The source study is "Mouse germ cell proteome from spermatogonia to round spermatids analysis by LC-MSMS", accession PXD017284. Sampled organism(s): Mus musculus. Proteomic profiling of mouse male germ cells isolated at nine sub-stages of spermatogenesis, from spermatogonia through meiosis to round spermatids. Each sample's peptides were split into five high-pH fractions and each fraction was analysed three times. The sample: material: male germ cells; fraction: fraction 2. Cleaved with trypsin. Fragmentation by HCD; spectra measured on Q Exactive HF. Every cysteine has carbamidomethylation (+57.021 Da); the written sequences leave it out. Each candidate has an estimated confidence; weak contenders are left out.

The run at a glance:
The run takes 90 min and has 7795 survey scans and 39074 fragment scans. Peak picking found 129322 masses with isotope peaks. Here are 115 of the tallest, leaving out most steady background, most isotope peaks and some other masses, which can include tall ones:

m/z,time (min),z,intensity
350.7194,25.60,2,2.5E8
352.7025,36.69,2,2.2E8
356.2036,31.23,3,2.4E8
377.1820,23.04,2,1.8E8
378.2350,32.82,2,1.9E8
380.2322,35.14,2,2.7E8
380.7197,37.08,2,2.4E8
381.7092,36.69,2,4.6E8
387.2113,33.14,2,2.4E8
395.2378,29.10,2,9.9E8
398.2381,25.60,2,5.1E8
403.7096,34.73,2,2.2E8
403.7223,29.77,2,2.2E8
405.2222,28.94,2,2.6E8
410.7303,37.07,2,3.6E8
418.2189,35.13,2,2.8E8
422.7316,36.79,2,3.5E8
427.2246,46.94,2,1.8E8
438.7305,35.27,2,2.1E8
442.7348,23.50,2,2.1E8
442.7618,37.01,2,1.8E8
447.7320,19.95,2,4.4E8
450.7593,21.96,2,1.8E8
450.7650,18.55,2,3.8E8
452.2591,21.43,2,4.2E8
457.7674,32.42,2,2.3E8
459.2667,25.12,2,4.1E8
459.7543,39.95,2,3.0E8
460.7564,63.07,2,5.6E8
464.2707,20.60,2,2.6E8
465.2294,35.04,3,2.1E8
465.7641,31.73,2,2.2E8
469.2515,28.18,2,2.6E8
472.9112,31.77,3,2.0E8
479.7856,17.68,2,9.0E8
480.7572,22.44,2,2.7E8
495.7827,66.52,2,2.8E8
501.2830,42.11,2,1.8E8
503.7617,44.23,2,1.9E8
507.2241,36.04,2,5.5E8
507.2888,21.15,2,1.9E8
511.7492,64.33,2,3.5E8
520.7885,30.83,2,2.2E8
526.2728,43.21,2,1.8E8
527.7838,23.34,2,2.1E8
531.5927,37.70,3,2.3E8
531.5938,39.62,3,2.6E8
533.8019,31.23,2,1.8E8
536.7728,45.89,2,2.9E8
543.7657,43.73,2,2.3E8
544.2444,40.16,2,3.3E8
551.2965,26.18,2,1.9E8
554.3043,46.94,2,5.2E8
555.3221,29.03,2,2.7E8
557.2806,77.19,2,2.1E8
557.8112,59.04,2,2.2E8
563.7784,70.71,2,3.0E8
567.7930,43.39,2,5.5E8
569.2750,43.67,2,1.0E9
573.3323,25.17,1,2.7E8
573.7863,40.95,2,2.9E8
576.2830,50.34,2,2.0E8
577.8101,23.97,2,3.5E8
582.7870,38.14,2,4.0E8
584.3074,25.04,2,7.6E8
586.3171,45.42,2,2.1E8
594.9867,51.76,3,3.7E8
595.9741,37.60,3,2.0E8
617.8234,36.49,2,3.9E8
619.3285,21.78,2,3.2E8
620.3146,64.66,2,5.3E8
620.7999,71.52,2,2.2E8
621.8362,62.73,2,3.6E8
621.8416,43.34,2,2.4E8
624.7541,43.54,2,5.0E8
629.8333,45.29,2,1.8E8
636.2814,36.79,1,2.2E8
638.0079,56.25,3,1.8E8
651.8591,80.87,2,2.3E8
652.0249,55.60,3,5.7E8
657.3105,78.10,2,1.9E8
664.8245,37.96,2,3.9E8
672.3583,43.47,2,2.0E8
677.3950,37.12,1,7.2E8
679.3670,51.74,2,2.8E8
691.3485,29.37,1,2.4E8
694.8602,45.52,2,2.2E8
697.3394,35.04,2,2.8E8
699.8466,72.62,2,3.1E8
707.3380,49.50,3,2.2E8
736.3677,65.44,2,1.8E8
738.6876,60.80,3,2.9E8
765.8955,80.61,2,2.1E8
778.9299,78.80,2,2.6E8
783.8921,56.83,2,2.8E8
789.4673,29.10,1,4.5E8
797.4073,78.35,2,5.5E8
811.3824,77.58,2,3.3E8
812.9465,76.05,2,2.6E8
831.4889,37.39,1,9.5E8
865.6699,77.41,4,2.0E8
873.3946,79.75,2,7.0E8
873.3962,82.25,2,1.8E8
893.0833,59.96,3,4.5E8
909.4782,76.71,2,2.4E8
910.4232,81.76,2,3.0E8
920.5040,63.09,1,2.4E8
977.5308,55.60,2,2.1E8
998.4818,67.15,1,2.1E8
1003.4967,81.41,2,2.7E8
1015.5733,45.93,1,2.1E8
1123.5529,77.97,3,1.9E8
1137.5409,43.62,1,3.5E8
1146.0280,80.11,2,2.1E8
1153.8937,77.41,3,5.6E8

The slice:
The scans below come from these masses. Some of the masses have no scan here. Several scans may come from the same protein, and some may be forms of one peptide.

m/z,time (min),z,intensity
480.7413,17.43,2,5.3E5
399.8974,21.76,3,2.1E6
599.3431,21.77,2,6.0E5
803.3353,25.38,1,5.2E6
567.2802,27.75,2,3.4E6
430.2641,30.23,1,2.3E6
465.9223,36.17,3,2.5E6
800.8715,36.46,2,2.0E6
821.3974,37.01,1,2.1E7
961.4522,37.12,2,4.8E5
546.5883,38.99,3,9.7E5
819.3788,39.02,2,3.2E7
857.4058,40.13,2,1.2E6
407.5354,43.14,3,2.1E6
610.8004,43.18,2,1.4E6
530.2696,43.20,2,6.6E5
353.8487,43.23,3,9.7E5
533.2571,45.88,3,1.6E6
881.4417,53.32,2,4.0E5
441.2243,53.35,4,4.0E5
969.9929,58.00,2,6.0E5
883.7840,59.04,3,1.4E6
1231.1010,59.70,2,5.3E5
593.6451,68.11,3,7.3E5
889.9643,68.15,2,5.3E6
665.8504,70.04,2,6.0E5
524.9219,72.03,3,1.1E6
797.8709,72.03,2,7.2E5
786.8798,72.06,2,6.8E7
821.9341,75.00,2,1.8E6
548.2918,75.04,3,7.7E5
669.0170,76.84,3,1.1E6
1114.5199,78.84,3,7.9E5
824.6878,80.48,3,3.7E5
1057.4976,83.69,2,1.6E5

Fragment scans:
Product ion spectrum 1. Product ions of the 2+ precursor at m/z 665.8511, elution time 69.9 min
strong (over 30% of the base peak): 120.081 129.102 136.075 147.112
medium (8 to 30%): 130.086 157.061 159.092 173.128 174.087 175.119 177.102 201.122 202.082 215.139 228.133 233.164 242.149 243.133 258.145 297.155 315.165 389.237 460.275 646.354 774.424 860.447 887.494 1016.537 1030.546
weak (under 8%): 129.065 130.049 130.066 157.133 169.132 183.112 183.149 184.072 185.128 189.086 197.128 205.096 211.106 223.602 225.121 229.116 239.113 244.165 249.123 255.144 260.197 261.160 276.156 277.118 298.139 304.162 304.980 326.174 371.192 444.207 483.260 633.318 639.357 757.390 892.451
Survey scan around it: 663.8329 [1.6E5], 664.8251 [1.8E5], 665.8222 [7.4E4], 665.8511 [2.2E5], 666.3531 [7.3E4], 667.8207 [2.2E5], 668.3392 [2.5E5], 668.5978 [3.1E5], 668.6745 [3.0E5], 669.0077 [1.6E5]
Leading candidate: NSLELQWALEK
Est. probability: 99%
From: A-kinase anchor protein 9 (Akap9, Q70FJ1)
Assignments:
mz,ion
129.102,y1-H2O
130.086,y1-NH3
147.112,y1
159.092,imm. W
174.087,a2
184.072,b2-H2O
202.082,b2
258.145,y2-H2O
276.156,y2
297.155,b3-H2O
298.139,b3-NH3
315.165,b3
371.192,internal ELQ
389.237,y3
444.207,b4
460.275,y4
646.354,y5
757.390,y6-NH3
887.494,y7
1016.537,y8

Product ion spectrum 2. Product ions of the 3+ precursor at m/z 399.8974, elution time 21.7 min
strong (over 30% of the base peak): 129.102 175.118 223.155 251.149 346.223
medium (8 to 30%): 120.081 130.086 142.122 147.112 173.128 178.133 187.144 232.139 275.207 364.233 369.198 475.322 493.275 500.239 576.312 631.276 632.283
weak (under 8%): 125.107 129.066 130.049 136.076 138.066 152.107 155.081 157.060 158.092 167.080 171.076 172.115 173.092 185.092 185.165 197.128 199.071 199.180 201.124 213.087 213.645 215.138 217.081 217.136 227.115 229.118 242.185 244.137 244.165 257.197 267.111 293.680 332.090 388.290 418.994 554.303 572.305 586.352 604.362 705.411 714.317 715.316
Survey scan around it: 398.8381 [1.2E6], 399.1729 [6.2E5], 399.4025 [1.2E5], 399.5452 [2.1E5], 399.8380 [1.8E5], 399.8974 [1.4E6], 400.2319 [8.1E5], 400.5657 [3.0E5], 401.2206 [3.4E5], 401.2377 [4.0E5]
Leading candidate: HILETESLKK
Est. probability: 99%
From: A-kinase anchor protein 9 (Akap9, Q70FJ1)
Assignments:
mz,ion
129.102,y1-H2O
130.086,y1-NH3
147.112,y1
223.155,a2
251.149,b2
257.197,y2-H2O
275.207,y2
293.680,y5-H2O^2
346.223,b3-H2O
364.233,b3
388.290,y3
475.322,y4
493.275,b4
576.312,b5-H2O
586.352,y5-H2O
604.362,y5
705.411,y6

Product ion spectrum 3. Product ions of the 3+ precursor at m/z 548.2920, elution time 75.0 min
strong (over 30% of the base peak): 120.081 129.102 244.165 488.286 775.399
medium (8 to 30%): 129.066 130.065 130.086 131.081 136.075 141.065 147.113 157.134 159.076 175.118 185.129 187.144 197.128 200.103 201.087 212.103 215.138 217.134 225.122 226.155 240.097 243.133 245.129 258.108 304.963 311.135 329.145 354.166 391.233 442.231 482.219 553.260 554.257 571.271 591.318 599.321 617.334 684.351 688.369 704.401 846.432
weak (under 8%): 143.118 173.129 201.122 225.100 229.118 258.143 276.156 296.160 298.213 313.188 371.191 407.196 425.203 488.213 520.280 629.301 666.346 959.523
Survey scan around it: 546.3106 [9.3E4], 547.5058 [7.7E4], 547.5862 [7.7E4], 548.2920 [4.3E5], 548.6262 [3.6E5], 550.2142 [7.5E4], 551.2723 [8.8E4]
Leading candidate: ELEQALLASAEPFPK
Est. probability: 99%
From: A-kinase anchor protein 9 (Akap9, Q70FJ1)
Assignments:
mz,ion
120.081,imm. F
129.102,y1-H2O
130.086,y1-NH3
131.081,internal AS-CO
141.065,internal AS-H2O
147.113,y1
157.134,internal AL-CO
159.076,internal AS
185.129,internal AL
200.103,internal QA
201.087,internal AE
215.138,a2
217.134,internal PF-CO
225.122,b2-H2O
226.155,y2-H2O
240.097,internal EQ-H2O
243.133,b2
244.165,y2
245.129,internal PF
258.108,internal EQ
298.213,internal ALL
311.135,internal EQA-H2O
313.188,internal QAL
329.145,internal EQA
354.166,b3-H2O
371.191,internal LEQ
391.233,y3
442.231,internal LEQA
482.219,b4-H2O
488.286,y4
553.260,b5-H2O
571.271,b5
599.321,y5-H2O
617.334,y5
666.346,b6-H2O
684.351,b6
688.369,y6
775.399,y7
846.432,y8
959.523,y9

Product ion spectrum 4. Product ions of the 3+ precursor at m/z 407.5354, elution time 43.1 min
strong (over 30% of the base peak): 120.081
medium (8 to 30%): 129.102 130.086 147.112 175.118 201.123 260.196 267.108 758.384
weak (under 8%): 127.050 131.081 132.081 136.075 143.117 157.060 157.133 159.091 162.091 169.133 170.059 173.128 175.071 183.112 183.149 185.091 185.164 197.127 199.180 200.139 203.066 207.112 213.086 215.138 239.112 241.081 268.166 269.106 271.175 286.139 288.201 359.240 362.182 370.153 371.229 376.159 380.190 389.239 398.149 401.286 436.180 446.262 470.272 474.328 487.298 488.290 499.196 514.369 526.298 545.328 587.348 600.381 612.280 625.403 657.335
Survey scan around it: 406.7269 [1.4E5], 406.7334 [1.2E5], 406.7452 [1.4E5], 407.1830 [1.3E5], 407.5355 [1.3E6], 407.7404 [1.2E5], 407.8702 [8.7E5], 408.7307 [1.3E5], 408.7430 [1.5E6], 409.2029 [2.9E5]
Leading candidate: FSDLTMHELK
Est. probability: 99%
From: Transcription elongation factor SPT5 (Supt5h, O55201)
Assignments:
mz,ion
120.081,imm. F
129.102,y1-H2O
130.086,y1-NH3
147.112,y1
175.071,internal SD-CO
197.127,internal LT-H2O
203.066,internal SD
207.112,a2
215.138,internal LT
239.112,internal HE-CO
260.196,y2
267.108,internal HE
269.106,internal MH
362.182,internal HEL-H2O
370.153,internal TMH
371.229,y3-H2O
380.190,internal HEL
389.239,y3
398.149,internal MHE
499.196,internal TMHE
526.298,y4
657.335,y5
758.384,y6

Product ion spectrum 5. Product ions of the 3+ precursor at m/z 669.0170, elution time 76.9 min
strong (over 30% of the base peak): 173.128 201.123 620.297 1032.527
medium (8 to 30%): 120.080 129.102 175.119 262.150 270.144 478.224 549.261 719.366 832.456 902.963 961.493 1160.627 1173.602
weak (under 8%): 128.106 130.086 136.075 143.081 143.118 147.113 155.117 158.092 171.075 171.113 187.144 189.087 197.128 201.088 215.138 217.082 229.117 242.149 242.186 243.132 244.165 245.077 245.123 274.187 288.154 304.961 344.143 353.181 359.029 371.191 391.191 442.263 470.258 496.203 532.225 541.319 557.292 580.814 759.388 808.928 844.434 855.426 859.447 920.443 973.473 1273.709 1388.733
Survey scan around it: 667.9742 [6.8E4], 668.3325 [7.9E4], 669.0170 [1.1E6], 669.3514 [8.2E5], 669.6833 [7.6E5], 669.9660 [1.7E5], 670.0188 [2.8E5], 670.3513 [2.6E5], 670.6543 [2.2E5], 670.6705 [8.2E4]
Leading candidate: SLSTVEDLKAEIVAASESR
Est. probability: 99%
From: A-kinase anchor protein 9 (Akap9, Q70FJ1)
Assignments:
mz,ion
143.081,internal AA
143.118,internal VA-CO
158.092,y1-NH3
171.075,internal ST-H2O
171.113,internal VA
173.128,a2
175.119,y1
189.087,internal ST
201.088,internal AE
201.123,b2
215.138,internal EI-CO
217.082,internal SE
229.117,internal VE
242.149,internal VAA
242.186,internal LK
243.132,internal EI
245.077,internal ED
245.123,y2-NH3
262.150,y2
270.144,b3-H2O
288.154,b3
344.143,internal VED
371.191,b4-H2O
391.191,y3
442.263,internal LKAE
470.258,b5-H2O
478.224,y4
549.261,y5
580.814,y11^2
620.297,y6
719.366,y7
759.388,y14^2
808.928,y15^2
832.456,y8
859.447,y16^2
902.963,y17^2
961.493,y9
1032.527,y10
1160.627,y11
1173.602,b11
1273.709,y12
1388.733,y13

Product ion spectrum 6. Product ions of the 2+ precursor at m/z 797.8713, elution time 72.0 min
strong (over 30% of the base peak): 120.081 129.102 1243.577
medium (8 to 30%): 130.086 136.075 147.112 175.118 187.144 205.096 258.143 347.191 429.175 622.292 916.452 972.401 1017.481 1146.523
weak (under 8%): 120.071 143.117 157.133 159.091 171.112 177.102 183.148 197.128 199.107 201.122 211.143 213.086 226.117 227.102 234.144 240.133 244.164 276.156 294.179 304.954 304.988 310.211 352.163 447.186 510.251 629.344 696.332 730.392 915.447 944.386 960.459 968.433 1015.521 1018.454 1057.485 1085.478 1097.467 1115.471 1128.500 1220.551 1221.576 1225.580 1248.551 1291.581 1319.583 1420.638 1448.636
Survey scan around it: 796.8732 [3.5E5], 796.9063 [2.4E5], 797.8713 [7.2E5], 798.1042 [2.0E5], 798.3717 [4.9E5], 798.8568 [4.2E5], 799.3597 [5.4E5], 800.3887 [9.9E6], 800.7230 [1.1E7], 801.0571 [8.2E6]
Leading candidate: FGFPEGSVELYAEK, carrying a sodium ion in place of a proton (+21.982 Da) at an undetermined site
Est. probability: 90%
From: Small ribosomal subunit protein uS3 (Rps3, P62908)
Assignments:
mz,ion
120.081,imm. F
129.102,y1-H2O
130.086,y1-NH3
136.075,imm. Y
147.112,y1
177.102,a2
199.107,internal PE-CO
205.096,b2
227.102,internal PE
258.143,y2-H2O
276.156,y2
347.191,y3
352.163,b3
510.251,y4
622.292,y11^2
960.459,y8
972.401,b9
1017.481,y9
1057.485,a10
1085.478,b10
1146.523,y10
1220.551,a11
1243.577,y11
1248.551,b11
1319.583,b12
1420.638,a13
1448.636,b13

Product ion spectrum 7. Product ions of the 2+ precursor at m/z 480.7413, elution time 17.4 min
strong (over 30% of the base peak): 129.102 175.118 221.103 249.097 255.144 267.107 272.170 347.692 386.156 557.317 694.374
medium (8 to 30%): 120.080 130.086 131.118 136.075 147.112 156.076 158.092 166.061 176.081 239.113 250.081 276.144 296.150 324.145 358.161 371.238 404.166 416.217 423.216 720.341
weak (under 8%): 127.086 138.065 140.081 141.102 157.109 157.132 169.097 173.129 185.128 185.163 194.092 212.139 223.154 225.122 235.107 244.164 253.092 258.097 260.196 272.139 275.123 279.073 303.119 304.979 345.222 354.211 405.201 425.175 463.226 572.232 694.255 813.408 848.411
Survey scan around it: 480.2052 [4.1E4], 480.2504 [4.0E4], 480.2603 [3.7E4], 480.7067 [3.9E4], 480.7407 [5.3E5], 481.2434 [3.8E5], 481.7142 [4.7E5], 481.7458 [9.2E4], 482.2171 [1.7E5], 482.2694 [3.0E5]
Leading candidate: EHHWVPR
Est. probability: 99%
From: Eukaryotic translation initiation factor 4 gamma 2 (Eif4g2, Q62448)
Assignments:
mz,ion
157.109,y1-H2O
158.092,y1-NH3
175.118,y1
239.113,a2
249.097,b2-H2O
255.144,y2-NH3
267.107,b2
272.170,y2
275.123,internal HH
296.150,internal HW-CO
324.145,internal HW
347.692,y5^2
354.211,y3-NH3
371.238,y3
386.156,b3-H2O
404.166,b3
416.217,y6^2
557.317,y4
572.232,b4-H2O
694.374,y5

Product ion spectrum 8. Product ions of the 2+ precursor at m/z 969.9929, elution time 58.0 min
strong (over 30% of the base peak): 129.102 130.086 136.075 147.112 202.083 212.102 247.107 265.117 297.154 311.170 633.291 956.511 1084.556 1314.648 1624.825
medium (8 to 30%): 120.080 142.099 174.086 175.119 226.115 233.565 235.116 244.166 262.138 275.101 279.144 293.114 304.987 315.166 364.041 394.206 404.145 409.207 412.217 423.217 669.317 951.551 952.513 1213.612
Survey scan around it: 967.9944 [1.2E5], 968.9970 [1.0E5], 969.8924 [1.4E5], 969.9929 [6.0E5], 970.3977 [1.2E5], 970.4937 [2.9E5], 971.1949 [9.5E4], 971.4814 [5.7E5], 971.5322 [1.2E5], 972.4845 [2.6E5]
Leading candidate: NSIPNVTEQPLISAGENR
Est. probability: 99%
From: Grainyhead-like protein 1 homolog (Grhl1, Q921D9)
Assignments:
mz,ion
174.086,a2
175.119,y1
202.083,b2
297.154,b3-H2O
311.170,internal PNV
315.166,b3
394.206,b4-H2O
412.217,b4
633.291,y6
669.317,internal PNVTEQ
956.511,y9
1084.556,y10
1213.612,y11
1314.648,y12
1624.825,y15

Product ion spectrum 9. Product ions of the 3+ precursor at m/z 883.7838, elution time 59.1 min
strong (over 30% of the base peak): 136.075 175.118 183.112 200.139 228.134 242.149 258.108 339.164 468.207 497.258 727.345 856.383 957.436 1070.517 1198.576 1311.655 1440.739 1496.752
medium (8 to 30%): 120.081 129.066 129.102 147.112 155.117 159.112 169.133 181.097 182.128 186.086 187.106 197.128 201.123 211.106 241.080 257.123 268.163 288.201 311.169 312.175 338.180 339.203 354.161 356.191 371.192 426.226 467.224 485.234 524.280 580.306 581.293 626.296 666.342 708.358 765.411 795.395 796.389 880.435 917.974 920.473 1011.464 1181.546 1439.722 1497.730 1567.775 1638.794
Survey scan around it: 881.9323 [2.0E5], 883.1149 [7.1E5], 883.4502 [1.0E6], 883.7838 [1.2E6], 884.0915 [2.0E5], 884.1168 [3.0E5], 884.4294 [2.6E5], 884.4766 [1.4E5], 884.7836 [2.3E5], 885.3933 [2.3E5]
Leading candidate: QVQELQSPVAAGQLQLTETEANHR as its M+2 isotope
Est. probability: 99%
From: a variant or close relative of A-kinase anchor protein 9 (Akap9, Q70FJ1)
Assignments:
mz,ion
129.066,internal AG
169.133,internal PV-CO
175.118,y1
186.086,internal GQ
197.128,internal PV
200.139,a2
211.106,b2-NH3
228.134,b2
242.149,internal LQ
257.123,internal AGQ
258.108,internal QE
268.163,internal PVA
312.175,y2
338.180,b3-H2O
339.164,b3-NH3
339.203,internal PVAA
356.191,b3
371.192,internal QEL
426.226,y3
467.224,b4-H2O
468.207,b4-NH3
485.234,b4
497.258,y4
524.280,internal PVAAGQ
580.306,b5-H2O
581.293,b5-NH3
626.296,y5
708.358,b6-H2O
727.345,y6
795.395,b7-H2O
796.389,b7-NH3
856.383,y7
917.974,y17^2
957.436,y8
1070.517,y9
1181.546,y10-NH3
1198.576,y10
1311.655,y11
1439.722,y12
1496.752,y13
1567.775,y14
1638.794,y15

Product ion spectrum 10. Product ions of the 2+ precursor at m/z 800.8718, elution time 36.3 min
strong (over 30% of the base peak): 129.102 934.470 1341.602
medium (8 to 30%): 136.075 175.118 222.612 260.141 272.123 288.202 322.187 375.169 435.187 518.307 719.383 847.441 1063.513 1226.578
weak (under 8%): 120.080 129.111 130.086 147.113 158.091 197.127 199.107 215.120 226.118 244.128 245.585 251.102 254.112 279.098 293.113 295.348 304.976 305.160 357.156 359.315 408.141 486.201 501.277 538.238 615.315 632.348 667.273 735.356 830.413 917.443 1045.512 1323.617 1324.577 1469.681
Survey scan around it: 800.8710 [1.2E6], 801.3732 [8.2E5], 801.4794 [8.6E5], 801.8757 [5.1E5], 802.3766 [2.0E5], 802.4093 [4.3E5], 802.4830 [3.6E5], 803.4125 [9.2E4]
Leading candidate: MKDYESQSNPVFR
Est. probability: 99%
From: Chloride channel CLIC-like protein 1 (Clcc1, Q99LI2)
Assignments:
mz,ion
120.080,imm. F
129.111,imm. R
136.075,imm. Y
158.091,y1-NH3
175.118,y1
197.127,internal PV
244.128,internal KD
251.102,internal DY-CO
260.141,b2
279.098,internal DY
293.113,internal YE
305.160,y2-NH3
322.187,y2
357.156,b3-H2O
375.169,b3
408.141,internal DYE
501.277,y4-NH3
518.307,y4
632.348,y5
667.273,b5
719.383,y6
735.356,y12^2
830.413,y7-NH3
847.441,y7
917.443,y8-NH3
934.470,y8
1045.512,y9-H2O
1063.513,y9
1226.578,y10
1324.577,y11-NH3
1341.602,y11

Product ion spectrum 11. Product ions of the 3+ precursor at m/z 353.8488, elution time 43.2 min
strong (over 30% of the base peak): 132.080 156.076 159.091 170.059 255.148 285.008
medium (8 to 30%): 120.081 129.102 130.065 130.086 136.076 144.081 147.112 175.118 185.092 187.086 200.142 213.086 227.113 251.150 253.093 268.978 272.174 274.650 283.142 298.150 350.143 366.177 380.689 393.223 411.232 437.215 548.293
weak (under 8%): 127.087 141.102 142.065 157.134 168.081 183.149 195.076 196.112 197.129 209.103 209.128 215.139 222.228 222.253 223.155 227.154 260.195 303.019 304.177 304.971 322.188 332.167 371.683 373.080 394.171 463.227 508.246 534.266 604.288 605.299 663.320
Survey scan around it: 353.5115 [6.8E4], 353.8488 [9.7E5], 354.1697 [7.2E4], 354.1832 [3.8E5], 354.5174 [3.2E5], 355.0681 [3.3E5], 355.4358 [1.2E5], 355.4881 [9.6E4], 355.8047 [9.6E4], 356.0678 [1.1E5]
Leading candidate: WLPDHLAAH
Est. probability: 99%
From: Phosphatidylinositol-3,5-bisphosphate 3-phosphatase MTMR3 (Mtmr3, Q8K296)
Assignments:
mz,ion
156.076,y1
159.091,imm. W
209.103,y2-H2O
227.113,y2
272.174,a2
274.650,y5^2
298.150,y3
322.188,internal HLA
332.167,y6^2
350.143,internal PDH
366.177,internal DHL
371.683,y7-H2O^2
380.689,y7^2
393.223,y4-H2O
411.232,y4
437.215,internal DHLA
463.227,internal LPDH
534.266,internal PDHLA
548.293,y5
605.299,internal PDHLAA
663.320,y6

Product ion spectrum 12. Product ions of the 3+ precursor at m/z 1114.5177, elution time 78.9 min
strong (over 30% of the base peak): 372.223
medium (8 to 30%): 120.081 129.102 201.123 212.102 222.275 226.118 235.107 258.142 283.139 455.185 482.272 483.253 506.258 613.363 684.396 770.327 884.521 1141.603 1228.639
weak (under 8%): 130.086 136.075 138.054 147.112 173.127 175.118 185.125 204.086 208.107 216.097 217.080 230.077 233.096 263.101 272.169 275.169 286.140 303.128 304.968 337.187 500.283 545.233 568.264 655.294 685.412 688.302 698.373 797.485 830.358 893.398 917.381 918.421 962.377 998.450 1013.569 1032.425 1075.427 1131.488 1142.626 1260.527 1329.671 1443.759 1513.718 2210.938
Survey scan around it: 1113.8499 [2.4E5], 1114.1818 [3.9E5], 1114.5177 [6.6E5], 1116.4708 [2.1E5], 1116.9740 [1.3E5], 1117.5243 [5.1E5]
Leading candidate: DFPNAGDLSDVEFDSSLSNTSGAESLALQPQK as its M+2 isotope
Est. probability: 98%
From: Phosphatidylinositol-3,5-bisphosphate 3-phosphatase MTMR3 (Mtmr3, Q8K296)
Assignments:
mz,ion
120.081,imm. F
129.102,y1-H2O
130.086,y1-NH3
147.112,y1
173.127,internal LS-CO
185.125,internal LA
201.123,internal LS
212.102,internal PN
216.097,internal NT
217.080,internal ES
226.118,internal QP
235.107,a2
258.142,y2-NH3
263.101,b2
275.169,y2
283.139,internal PNA
286.140,internal GDL
303.128,internal SNT
372.223,y3
455.185,internal PNAGD
482.272,y4-H2O
483.253,y4-NH3
500.283,y4
545.233,b5
613.363,y5
684.396,y6
797.485,y7
830.358,b8
884.521,y8
917.381,b9
1013.569,y9
1032.425,b10
1131.488,b11
1141.603,y11
1228.639,y12
1260.527,b12
1329.671,y13
1443.759,y14
1513.718,y15-NH3

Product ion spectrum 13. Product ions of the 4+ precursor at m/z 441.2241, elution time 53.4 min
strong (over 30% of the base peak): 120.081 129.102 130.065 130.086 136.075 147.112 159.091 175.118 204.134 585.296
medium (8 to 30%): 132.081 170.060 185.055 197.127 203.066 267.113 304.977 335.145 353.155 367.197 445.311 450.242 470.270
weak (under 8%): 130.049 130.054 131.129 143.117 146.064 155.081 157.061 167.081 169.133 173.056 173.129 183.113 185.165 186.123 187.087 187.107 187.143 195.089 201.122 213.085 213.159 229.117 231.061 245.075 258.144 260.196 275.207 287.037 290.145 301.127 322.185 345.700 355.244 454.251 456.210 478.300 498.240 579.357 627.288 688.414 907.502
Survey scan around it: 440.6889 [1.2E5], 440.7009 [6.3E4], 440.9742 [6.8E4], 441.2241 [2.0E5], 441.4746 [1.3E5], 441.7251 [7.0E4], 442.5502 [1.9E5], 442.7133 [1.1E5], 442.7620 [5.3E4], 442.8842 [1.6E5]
Leading candidate: KLSHLQAELDEMYGK
Est. probability: 99%
From: A-kinase anchor protein 9 (Akap9, Q70FJ1)
Assignments:
mz,ion
129.102,y1-H2O
130.086,y1-NH3
136.075,imm. Y
147.112,y1
186.123,y2-H2O
187.107,y2-NH3
204.134,y2
345.700,b6-NH3^2
367.197,y3
450.242,internal HLQA
454.251,b8^2
498.240,y4
579.357,b5
627.288,y5
907.502,b8

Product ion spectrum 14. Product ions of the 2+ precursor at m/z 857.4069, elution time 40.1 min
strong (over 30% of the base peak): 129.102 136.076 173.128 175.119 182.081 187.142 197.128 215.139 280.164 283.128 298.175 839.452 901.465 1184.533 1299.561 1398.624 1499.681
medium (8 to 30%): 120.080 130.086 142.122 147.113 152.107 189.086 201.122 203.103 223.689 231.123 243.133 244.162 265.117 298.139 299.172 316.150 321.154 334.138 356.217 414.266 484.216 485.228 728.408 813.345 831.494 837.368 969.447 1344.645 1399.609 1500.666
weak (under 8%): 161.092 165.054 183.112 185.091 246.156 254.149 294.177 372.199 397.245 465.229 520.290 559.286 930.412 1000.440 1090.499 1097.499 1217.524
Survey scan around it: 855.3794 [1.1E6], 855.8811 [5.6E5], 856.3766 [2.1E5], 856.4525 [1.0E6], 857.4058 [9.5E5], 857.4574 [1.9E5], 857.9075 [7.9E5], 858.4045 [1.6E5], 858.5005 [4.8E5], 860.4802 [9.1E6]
Leading candidate: LTTVDSQRPGGMTSTY
Est. probability: 99%
From: Transcription elongation factor SPT5 (Supt5h, O55201)
Assignments:
mz,ion
136.076,imm. Y
161.092,internal TS-CO
173.128,internal TV-CO
182.081,y1
183.112,internal TV-H2O
185.091,internal TT-H2O
187.142,a2
189.086,internal TS
197.128,b2-H2O
201.122,internal TV
203.103,internal TT
215.139,b2
265.117,y2-H2O
283.128,y2
298.139,internal TVD-H2O
298.175,b3-H2O
316.150,internal TVD
372.199,internal SQR
397.245,b4-H2O
485.228,y9^2
813.345,y8
901.465,b8
969.447,y9
1097.499,y10
1184.533,y11
1299.561,y12
1344.645,b13
1398.624,y13
1499.681,y14

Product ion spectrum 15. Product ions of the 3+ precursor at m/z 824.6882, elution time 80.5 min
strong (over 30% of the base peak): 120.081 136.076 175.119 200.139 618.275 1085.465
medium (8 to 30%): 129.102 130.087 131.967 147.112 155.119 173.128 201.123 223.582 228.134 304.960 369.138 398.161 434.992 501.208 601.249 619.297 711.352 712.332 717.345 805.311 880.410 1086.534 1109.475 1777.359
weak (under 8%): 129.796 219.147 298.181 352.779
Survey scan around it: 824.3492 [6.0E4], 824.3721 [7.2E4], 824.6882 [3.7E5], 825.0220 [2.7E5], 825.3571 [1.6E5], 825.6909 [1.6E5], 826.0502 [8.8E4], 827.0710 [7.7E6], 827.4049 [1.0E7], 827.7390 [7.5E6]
Leading candidate: TDFHPLMDQFMNDYVEEANR
Est. probability: 90%
From: Dynein axonemal assembly factor 9 (Dnaaf9, Q7TT23)
Assignments:
mz,ion
120.081,imm. F
136.076,imm. Y
175.119,y1
501.208,b4
601.249,y5-NH3
618.275,y5
711.352,b6
717.345,y6
880.410,y7
1085.465,b9
1109.475,y9

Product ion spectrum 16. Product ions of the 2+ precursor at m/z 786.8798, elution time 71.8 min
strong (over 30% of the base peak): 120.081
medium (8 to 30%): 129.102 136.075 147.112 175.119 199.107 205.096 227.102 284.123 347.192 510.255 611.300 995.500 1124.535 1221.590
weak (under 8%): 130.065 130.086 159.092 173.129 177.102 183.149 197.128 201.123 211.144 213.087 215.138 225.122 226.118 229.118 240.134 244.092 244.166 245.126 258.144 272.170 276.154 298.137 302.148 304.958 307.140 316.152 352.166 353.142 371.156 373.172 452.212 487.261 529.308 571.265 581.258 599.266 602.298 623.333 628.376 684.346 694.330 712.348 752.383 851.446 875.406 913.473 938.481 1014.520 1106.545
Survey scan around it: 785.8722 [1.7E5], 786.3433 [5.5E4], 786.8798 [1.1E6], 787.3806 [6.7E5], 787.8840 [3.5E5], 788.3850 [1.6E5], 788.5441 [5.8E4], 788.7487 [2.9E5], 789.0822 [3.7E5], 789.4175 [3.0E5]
Relative to scan 6, this peptide measures about 21.98 Da lighter. Shared peaks include that scan's b2, b3, y1, y2, y3 and y4. Moved by the same mass, divided by the ion's charge: scan 6's y8 to 938.481, y9 to 995.500, y10 to 1124.535, y11 to 1221.590, y11^2 to 611.300.
Leading candidate: FGFPEGSVELYAEK
Est. probability: 99%
From: Small ribosomal subunit protein uS3 (Rps3, P62908)
Assignments:
mz,ion
120.081,imm. F
129.102,y1-H2O
130.086,y1-NH3
136.075,imm. Y
147.112,y1
177.102,a2
199.107,internal PE-CO
201.123,internal VE-CO
205.096,b2
227.102,internal PE
229.118,internal VE
245.126,internal FP
258.144,y2-H2O
276.154,y2
284.123,internal PEG
302.148,internal GFP
347.192,y3
352.166,b3
371.156,internal PEGS
373.172,internal EGSV
510.255,y4
599.266,internal PEGSVE
602.298,y11-H2O^2
611.300,y11^2
623.333,y5
752.383,y6
851.446,y7
938.481,y8
995.500,y9
1106.545,y10-H2O
1124.535,y10
1221.590,y11

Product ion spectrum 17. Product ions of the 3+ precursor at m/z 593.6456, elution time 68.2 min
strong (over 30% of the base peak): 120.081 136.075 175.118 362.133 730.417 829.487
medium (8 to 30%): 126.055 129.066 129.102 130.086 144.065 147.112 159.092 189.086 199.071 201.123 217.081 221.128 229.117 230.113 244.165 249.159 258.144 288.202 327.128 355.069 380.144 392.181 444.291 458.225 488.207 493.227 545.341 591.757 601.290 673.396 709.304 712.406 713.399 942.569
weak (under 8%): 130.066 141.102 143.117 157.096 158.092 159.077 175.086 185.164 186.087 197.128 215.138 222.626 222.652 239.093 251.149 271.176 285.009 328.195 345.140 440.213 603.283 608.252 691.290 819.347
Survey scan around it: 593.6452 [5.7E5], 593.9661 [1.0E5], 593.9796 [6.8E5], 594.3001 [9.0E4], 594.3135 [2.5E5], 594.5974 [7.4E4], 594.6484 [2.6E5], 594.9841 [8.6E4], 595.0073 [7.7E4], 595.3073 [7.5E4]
Leading candidate: DTYLDTQIVGQTGVIR
Est. probability: 99%
From: Transcription elongation factor SPT5 (Supt5h, O55201)
Assignments:
mz,ion
129.102,internal VG-CO
136.075,imm. Y
157.096,internal VG
158.092,y1-NH3
159.077,internal TG
175.118,y1
186.087,internal GQ
189.086,a2
199.071,b2-H2O
201.123,internal LD-CO
217.081,b2
222.652,y4^2
229.117,internal LD
230.113,internal TQ
258.144,internal TGV
271.176,y2-NH3
288.202,y2
327.128,internal DTQ-H2O
328.195,y6-H2O^2
345.140,internal DTQ
362.133,b3-H2O
380.144,b3
392.181,internal YLD
444.291,y4
458.225,internal LDTQ
493.227,b4
545.341,y5
608.252,b5
673.396,y6
691.290,b6-H2O
709.304,b6
712.406,y7-H2O
730.417,y7
819.347,b7-H2O
829.487,y8
942.569,y9

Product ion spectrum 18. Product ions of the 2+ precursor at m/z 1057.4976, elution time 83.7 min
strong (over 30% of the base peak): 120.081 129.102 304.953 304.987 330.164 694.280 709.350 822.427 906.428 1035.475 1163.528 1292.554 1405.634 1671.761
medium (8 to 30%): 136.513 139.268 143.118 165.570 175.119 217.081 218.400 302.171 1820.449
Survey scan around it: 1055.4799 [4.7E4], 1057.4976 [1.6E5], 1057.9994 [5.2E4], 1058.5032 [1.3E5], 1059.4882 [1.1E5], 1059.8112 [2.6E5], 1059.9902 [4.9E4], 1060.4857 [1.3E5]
Leading candidate: TDIIEHLEQEVLCMNNR
Est. probability: 99%
From: A-kinase anchor protein 9 (Akap9, Q70FJ1)
Assignments:
mz,ion
175.119,y1
217.081,b2
302.171,a3
330.164,b3
694.280,y5
709.350,b6
822.427,b7
906.428,y7
1035.475,y8
1163.528,y9
1292.554,y10
1405.634,y11
1671.761,y13

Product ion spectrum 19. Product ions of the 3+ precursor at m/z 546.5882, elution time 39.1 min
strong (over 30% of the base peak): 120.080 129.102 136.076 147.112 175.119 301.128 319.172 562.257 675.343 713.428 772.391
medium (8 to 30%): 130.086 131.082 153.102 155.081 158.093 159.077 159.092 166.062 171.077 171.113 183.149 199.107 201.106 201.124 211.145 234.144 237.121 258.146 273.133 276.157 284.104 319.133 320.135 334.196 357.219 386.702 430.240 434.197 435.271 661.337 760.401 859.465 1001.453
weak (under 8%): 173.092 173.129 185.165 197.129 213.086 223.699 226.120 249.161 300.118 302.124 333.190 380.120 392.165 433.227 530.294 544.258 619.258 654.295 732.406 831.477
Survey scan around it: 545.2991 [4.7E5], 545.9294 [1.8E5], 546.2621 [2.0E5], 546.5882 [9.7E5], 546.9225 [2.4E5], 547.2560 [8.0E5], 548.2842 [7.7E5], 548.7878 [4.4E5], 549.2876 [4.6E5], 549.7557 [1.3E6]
Leading candidate: TPMYGSQTPLQDGSR
Est. probability: 99%
From: Transcription elongation factor SPT5 (Supt5h, O55201)
Assignments:
mz,ion
136.076,imm. Y
158.093,y1-NH3
171.113,a2
175.119,y1
199.107,b2
319.172,y3
386.702,y7^2
392.165,internal PMY
434.197,y4
562.257,y5
619.258,b6-H2O
675.343,y6
772.391,y7

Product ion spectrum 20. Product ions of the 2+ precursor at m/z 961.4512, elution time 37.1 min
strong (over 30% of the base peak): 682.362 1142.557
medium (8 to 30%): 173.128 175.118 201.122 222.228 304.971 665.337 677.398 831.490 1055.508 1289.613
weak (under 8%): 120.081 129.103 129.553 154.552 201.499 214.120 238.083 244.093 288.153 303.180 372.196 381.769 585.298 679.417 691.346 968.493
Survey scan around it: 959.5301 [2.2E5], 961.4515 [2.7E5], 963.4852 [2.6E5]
Leading candidate: SLSTDQFSSGTQPPNAQR as its M+1 isotope
Est. probability: 99%
From: Grainyhead-like protein 1 homolog (Grhl1, Q921D9)
Assignments:
mz,ion
120.081,imm. F
173.128,a2
175.118,y1
201.122,b2
244.093,internal DQ
288.153,b3
303.180,y2
585.298,y5
665.337,y6-NH3
682.362,y6
968.493,y9
1055.508,y10
1142.557,y11
1289.613,y12

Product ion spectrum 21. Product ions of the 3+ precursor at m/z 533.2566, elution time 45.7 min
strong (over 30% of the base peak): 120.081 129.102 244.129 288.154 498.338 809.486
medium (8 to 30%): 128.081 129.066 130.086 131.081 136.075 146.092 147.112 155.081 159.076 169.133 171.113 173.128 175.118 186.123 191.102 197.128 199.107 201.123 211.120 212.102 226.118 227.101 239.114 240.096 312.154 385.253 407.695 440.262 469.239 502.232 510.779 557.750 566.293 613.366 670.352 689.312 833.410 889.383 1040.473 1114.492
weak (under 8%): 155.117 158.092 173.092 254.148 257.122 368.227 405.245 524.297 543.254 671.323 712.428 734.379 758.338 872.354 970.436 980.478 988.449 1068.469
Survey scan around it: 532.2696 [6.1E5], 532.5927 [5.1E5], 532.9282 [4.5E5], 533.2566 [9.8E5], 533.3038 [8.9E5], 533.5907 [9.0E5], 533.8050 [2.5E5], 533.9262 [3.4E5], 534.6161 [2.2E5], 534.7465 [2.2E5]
Leading candidate: no peptide assigned

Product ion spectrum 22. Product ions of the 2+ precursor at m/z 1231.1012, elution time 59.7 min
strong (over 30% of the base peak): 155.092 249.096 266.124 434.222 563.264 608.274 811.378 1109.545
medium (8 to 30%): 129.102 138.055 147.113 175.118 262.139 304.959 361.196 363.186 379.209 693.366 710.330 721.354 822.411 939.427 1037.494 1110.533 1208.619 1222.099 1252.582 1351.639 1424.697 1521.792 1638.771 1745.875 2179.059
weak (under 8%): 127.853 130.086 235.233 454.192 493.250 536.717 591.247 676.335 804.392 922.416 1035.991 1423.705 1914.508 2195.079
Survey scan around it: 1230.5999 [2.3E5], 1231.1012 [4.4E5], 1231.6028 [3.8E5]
Leading candidate: HQLNDITSQSQVGLQTFEATDK as its M+1 isotope
Est. probability: 99%
From: A-kinase anchor protein 9 (Akap9, Q70FJ1)
Assignments:
mz,ion
129.102,y1-H2O
130.086,y1-NH3
147.113,y1
249.096,b2-NH3
262.139,y2
266.124,b2
361.196,b3-H2O
363.186,y3
379.209,b3
434.222,y4
493.250,b4
563.264,y5
591.247,b5-NH3
608.274,b5
676.335,b12^2
693.366,a6
710.330,y6
721.354,b6
804.392,b7-H2O
811.378,y7
822.411,b7
922.416,y8-NH3
939.427,y8
1037.494,b9
1109.545,y10
1208.619,y11
1222.099,prec-NH3^2
1252.582,b11
1351.639,b12
1423.705,y13
1424.697,y13 isotope
1638.771,y15
2195.079,y20

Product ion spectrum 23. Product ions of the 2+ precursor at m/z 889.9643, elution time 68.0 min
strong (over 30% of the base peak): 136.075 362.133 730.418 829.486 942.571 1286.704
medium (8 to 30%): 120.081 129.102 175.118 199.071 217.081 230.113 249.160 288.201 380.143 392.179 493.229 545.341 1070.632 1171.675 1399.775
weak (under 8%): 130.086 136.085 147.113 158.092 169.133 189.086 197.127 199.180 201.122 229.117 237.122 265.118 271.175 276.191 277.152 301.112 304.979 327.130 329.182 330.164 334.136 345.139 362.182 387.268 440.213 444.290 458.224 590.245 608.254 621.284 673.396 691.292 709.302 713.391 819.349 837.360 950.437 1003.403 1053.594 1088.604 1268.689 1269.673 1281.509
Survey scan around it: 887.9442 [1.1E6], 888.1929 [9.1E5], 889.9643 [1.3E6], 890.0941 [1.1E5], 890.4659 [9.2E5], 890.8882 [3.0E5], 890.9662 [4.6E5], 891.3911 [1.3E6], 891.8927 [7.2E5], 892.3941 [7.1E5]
Same neutral mass as scan 17, at another charge and at about the same time. The peaks in common include that scan's y1, y2, y4, y5, y6, y7, y8 and y9.
Leading candidate: DTYLDTQIVGQTGVIR
Est. probability: 99%
From: Transcription elongation factor SPT5 (Supt5h, O55201)
Assignments:
mz,ion
136.075,imm. Y
158.092,y1-NH3
175.118,y1
189.086,a2
199.071,b2-H2O
201.122,internal LD-CO
217.081,b2
229.117,internal LD
230.113,internal TQ
237.122,internal TY-CO
249.160,internal YL-CO
265.118,internal TY
271.175,y2-NH3
277.152,internal YL
288.201,y2
327.130,internal DTQ-H2O
330.164,internal LDT
345.139,internal DTQ
362.133,b3-H2O
380.143,b3
387.268,y3
392.179,internal YLD
444.290,y4
458.224,internal LDTQ
493.229,b4
545.341,y5
590.245,b5-H2O
608.254,b5
673.396,y6
691.292,b6-H2O
709.302,b6
713.391,y7-NH3
730.418,y7
819.349,b7-H2O
829.486,y8
837.360,b7
942.571,y9
950.437,b8
1053.594,y10-NH3
1070.632,y10
1171.675,y11
1268.689,y12-H2O
1269.673,y12-NH3
1286.704,y12
1399.775,y13

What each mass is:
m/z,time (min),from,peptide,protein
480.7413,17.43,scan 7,EHHWVPR,Eif4g2
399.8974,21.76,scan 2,HILETESLKK,Akap9
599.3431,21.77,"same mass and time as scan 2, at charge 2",HILETESLKK,Akap9
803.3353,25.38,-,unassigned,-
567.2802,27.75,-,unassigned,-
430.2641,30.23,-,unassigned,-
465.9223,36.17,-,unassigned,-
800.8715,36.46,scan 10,MKDYESQSNPVFR,Clcc1
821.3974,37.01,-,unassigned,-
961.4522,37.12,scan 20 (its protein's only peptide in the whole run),SLSTDQFSSGTQPPNAQR as its M+1 isotope,Grhl1 (rests on one peptide)
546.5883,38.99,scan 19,TPMYGSQTPLQDGSR,Supt5h
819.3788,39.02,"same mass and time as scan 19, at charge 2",TPMYGSQTPLQDGSR,Supt5h
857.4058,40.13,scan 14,LTTVDSQRPGGMTSTY,Supt5h
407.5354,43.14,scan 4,FSDLTMHELK,Supt5h
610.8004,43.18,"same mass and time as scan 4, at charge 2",FSDLTMHELK,Supt5h
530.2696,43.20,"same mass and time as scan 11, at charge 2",WLPDHLAAH,Mtmr3
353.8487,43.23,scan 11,WLPDHLAAH,Mtmr3
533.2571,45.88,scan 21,unassigned,-
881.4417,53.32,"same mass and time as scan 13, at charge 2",KLSHLQAELDEMYGK,Akap9
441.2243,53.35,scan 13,KLSHLQAELDEMYGK,Akap9
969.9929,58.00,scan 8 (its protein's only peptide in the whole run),NSIPNVTEQPLISAGENR,Grhl1 (rests on one peptide)
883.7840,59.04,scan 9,QVQELQSPVAAGQLQLTETEANHR as its M+2 isotope,a variant or close relative of Akap9
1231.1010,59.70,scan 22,HQLNDITSQSQVGLQTFEATDK as its M+1 isotope,Akap9
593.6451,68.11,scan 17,DTYLDTQIVGQTGVIR,Supt5h
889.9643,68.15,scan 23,DTYLDTQIVGQTGVIR,Supt5h
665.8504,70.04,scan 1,NSLELQWALEK,Akap9
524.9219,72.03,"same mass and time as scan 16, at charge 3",FGFPEGSVELYAEK,Rps3
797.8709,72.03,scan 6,FGFPEGSVELYAEK + a sodium ion in place of a proton (+21.982 Da) (site open),Rps3
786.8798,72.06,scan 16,FGFPEGSVELYAEK,Rps3
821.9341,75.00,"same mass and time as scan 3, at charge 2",ELEQALLASAEPFPK,Akap9
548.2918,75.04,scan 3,ELEQALLASAEPFPK,Akap9
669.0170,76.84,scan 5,SLSTVEDLKAEIVAASESR,Akap9
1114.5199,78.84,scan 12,DFPNAGDLSDVEFDSSLSNTSGAESLALQPQK as its M+2 isotope,Mtmr3
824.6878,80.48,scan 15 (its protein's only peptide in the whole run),TDFHPLMDQFMNDYVEEANR,Dnaaf9 (rests on one peptide)
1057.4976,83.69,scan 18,TDIIEHLEQEVLCMNNR,Akap9

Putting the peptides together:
- Scans 1, 2, 3, 5, 9, 13, 18 and 22: 8 peptides of A-kinase anchor protein 9 (Akap9, Q70FJ1) or of its close relatives.
- Scans 4, 14, 17, 19 and 23: 4 peptides of Transcription elongation factor SPT5 (Supt5h, O55201). These scans cover residues 501-510, 744-759, 778-792 and 984-999 of its 1082 residues.
- Scans 8 and 20: 2 peptides of Grainyhead-like protein 1 homolog (Grhl1, Q921D9). These scans cover residues 94-111 and 189-206 of its 618 residues.
- Scans 11 and 12: 2 peptides of Phosphatidylinositol-3,5-bisphosphate 3-phosphatase MTMR3 (Mtmr3, Q8K296). These scans cover residues 280-311 and 1114-1122 of its 1196 residues.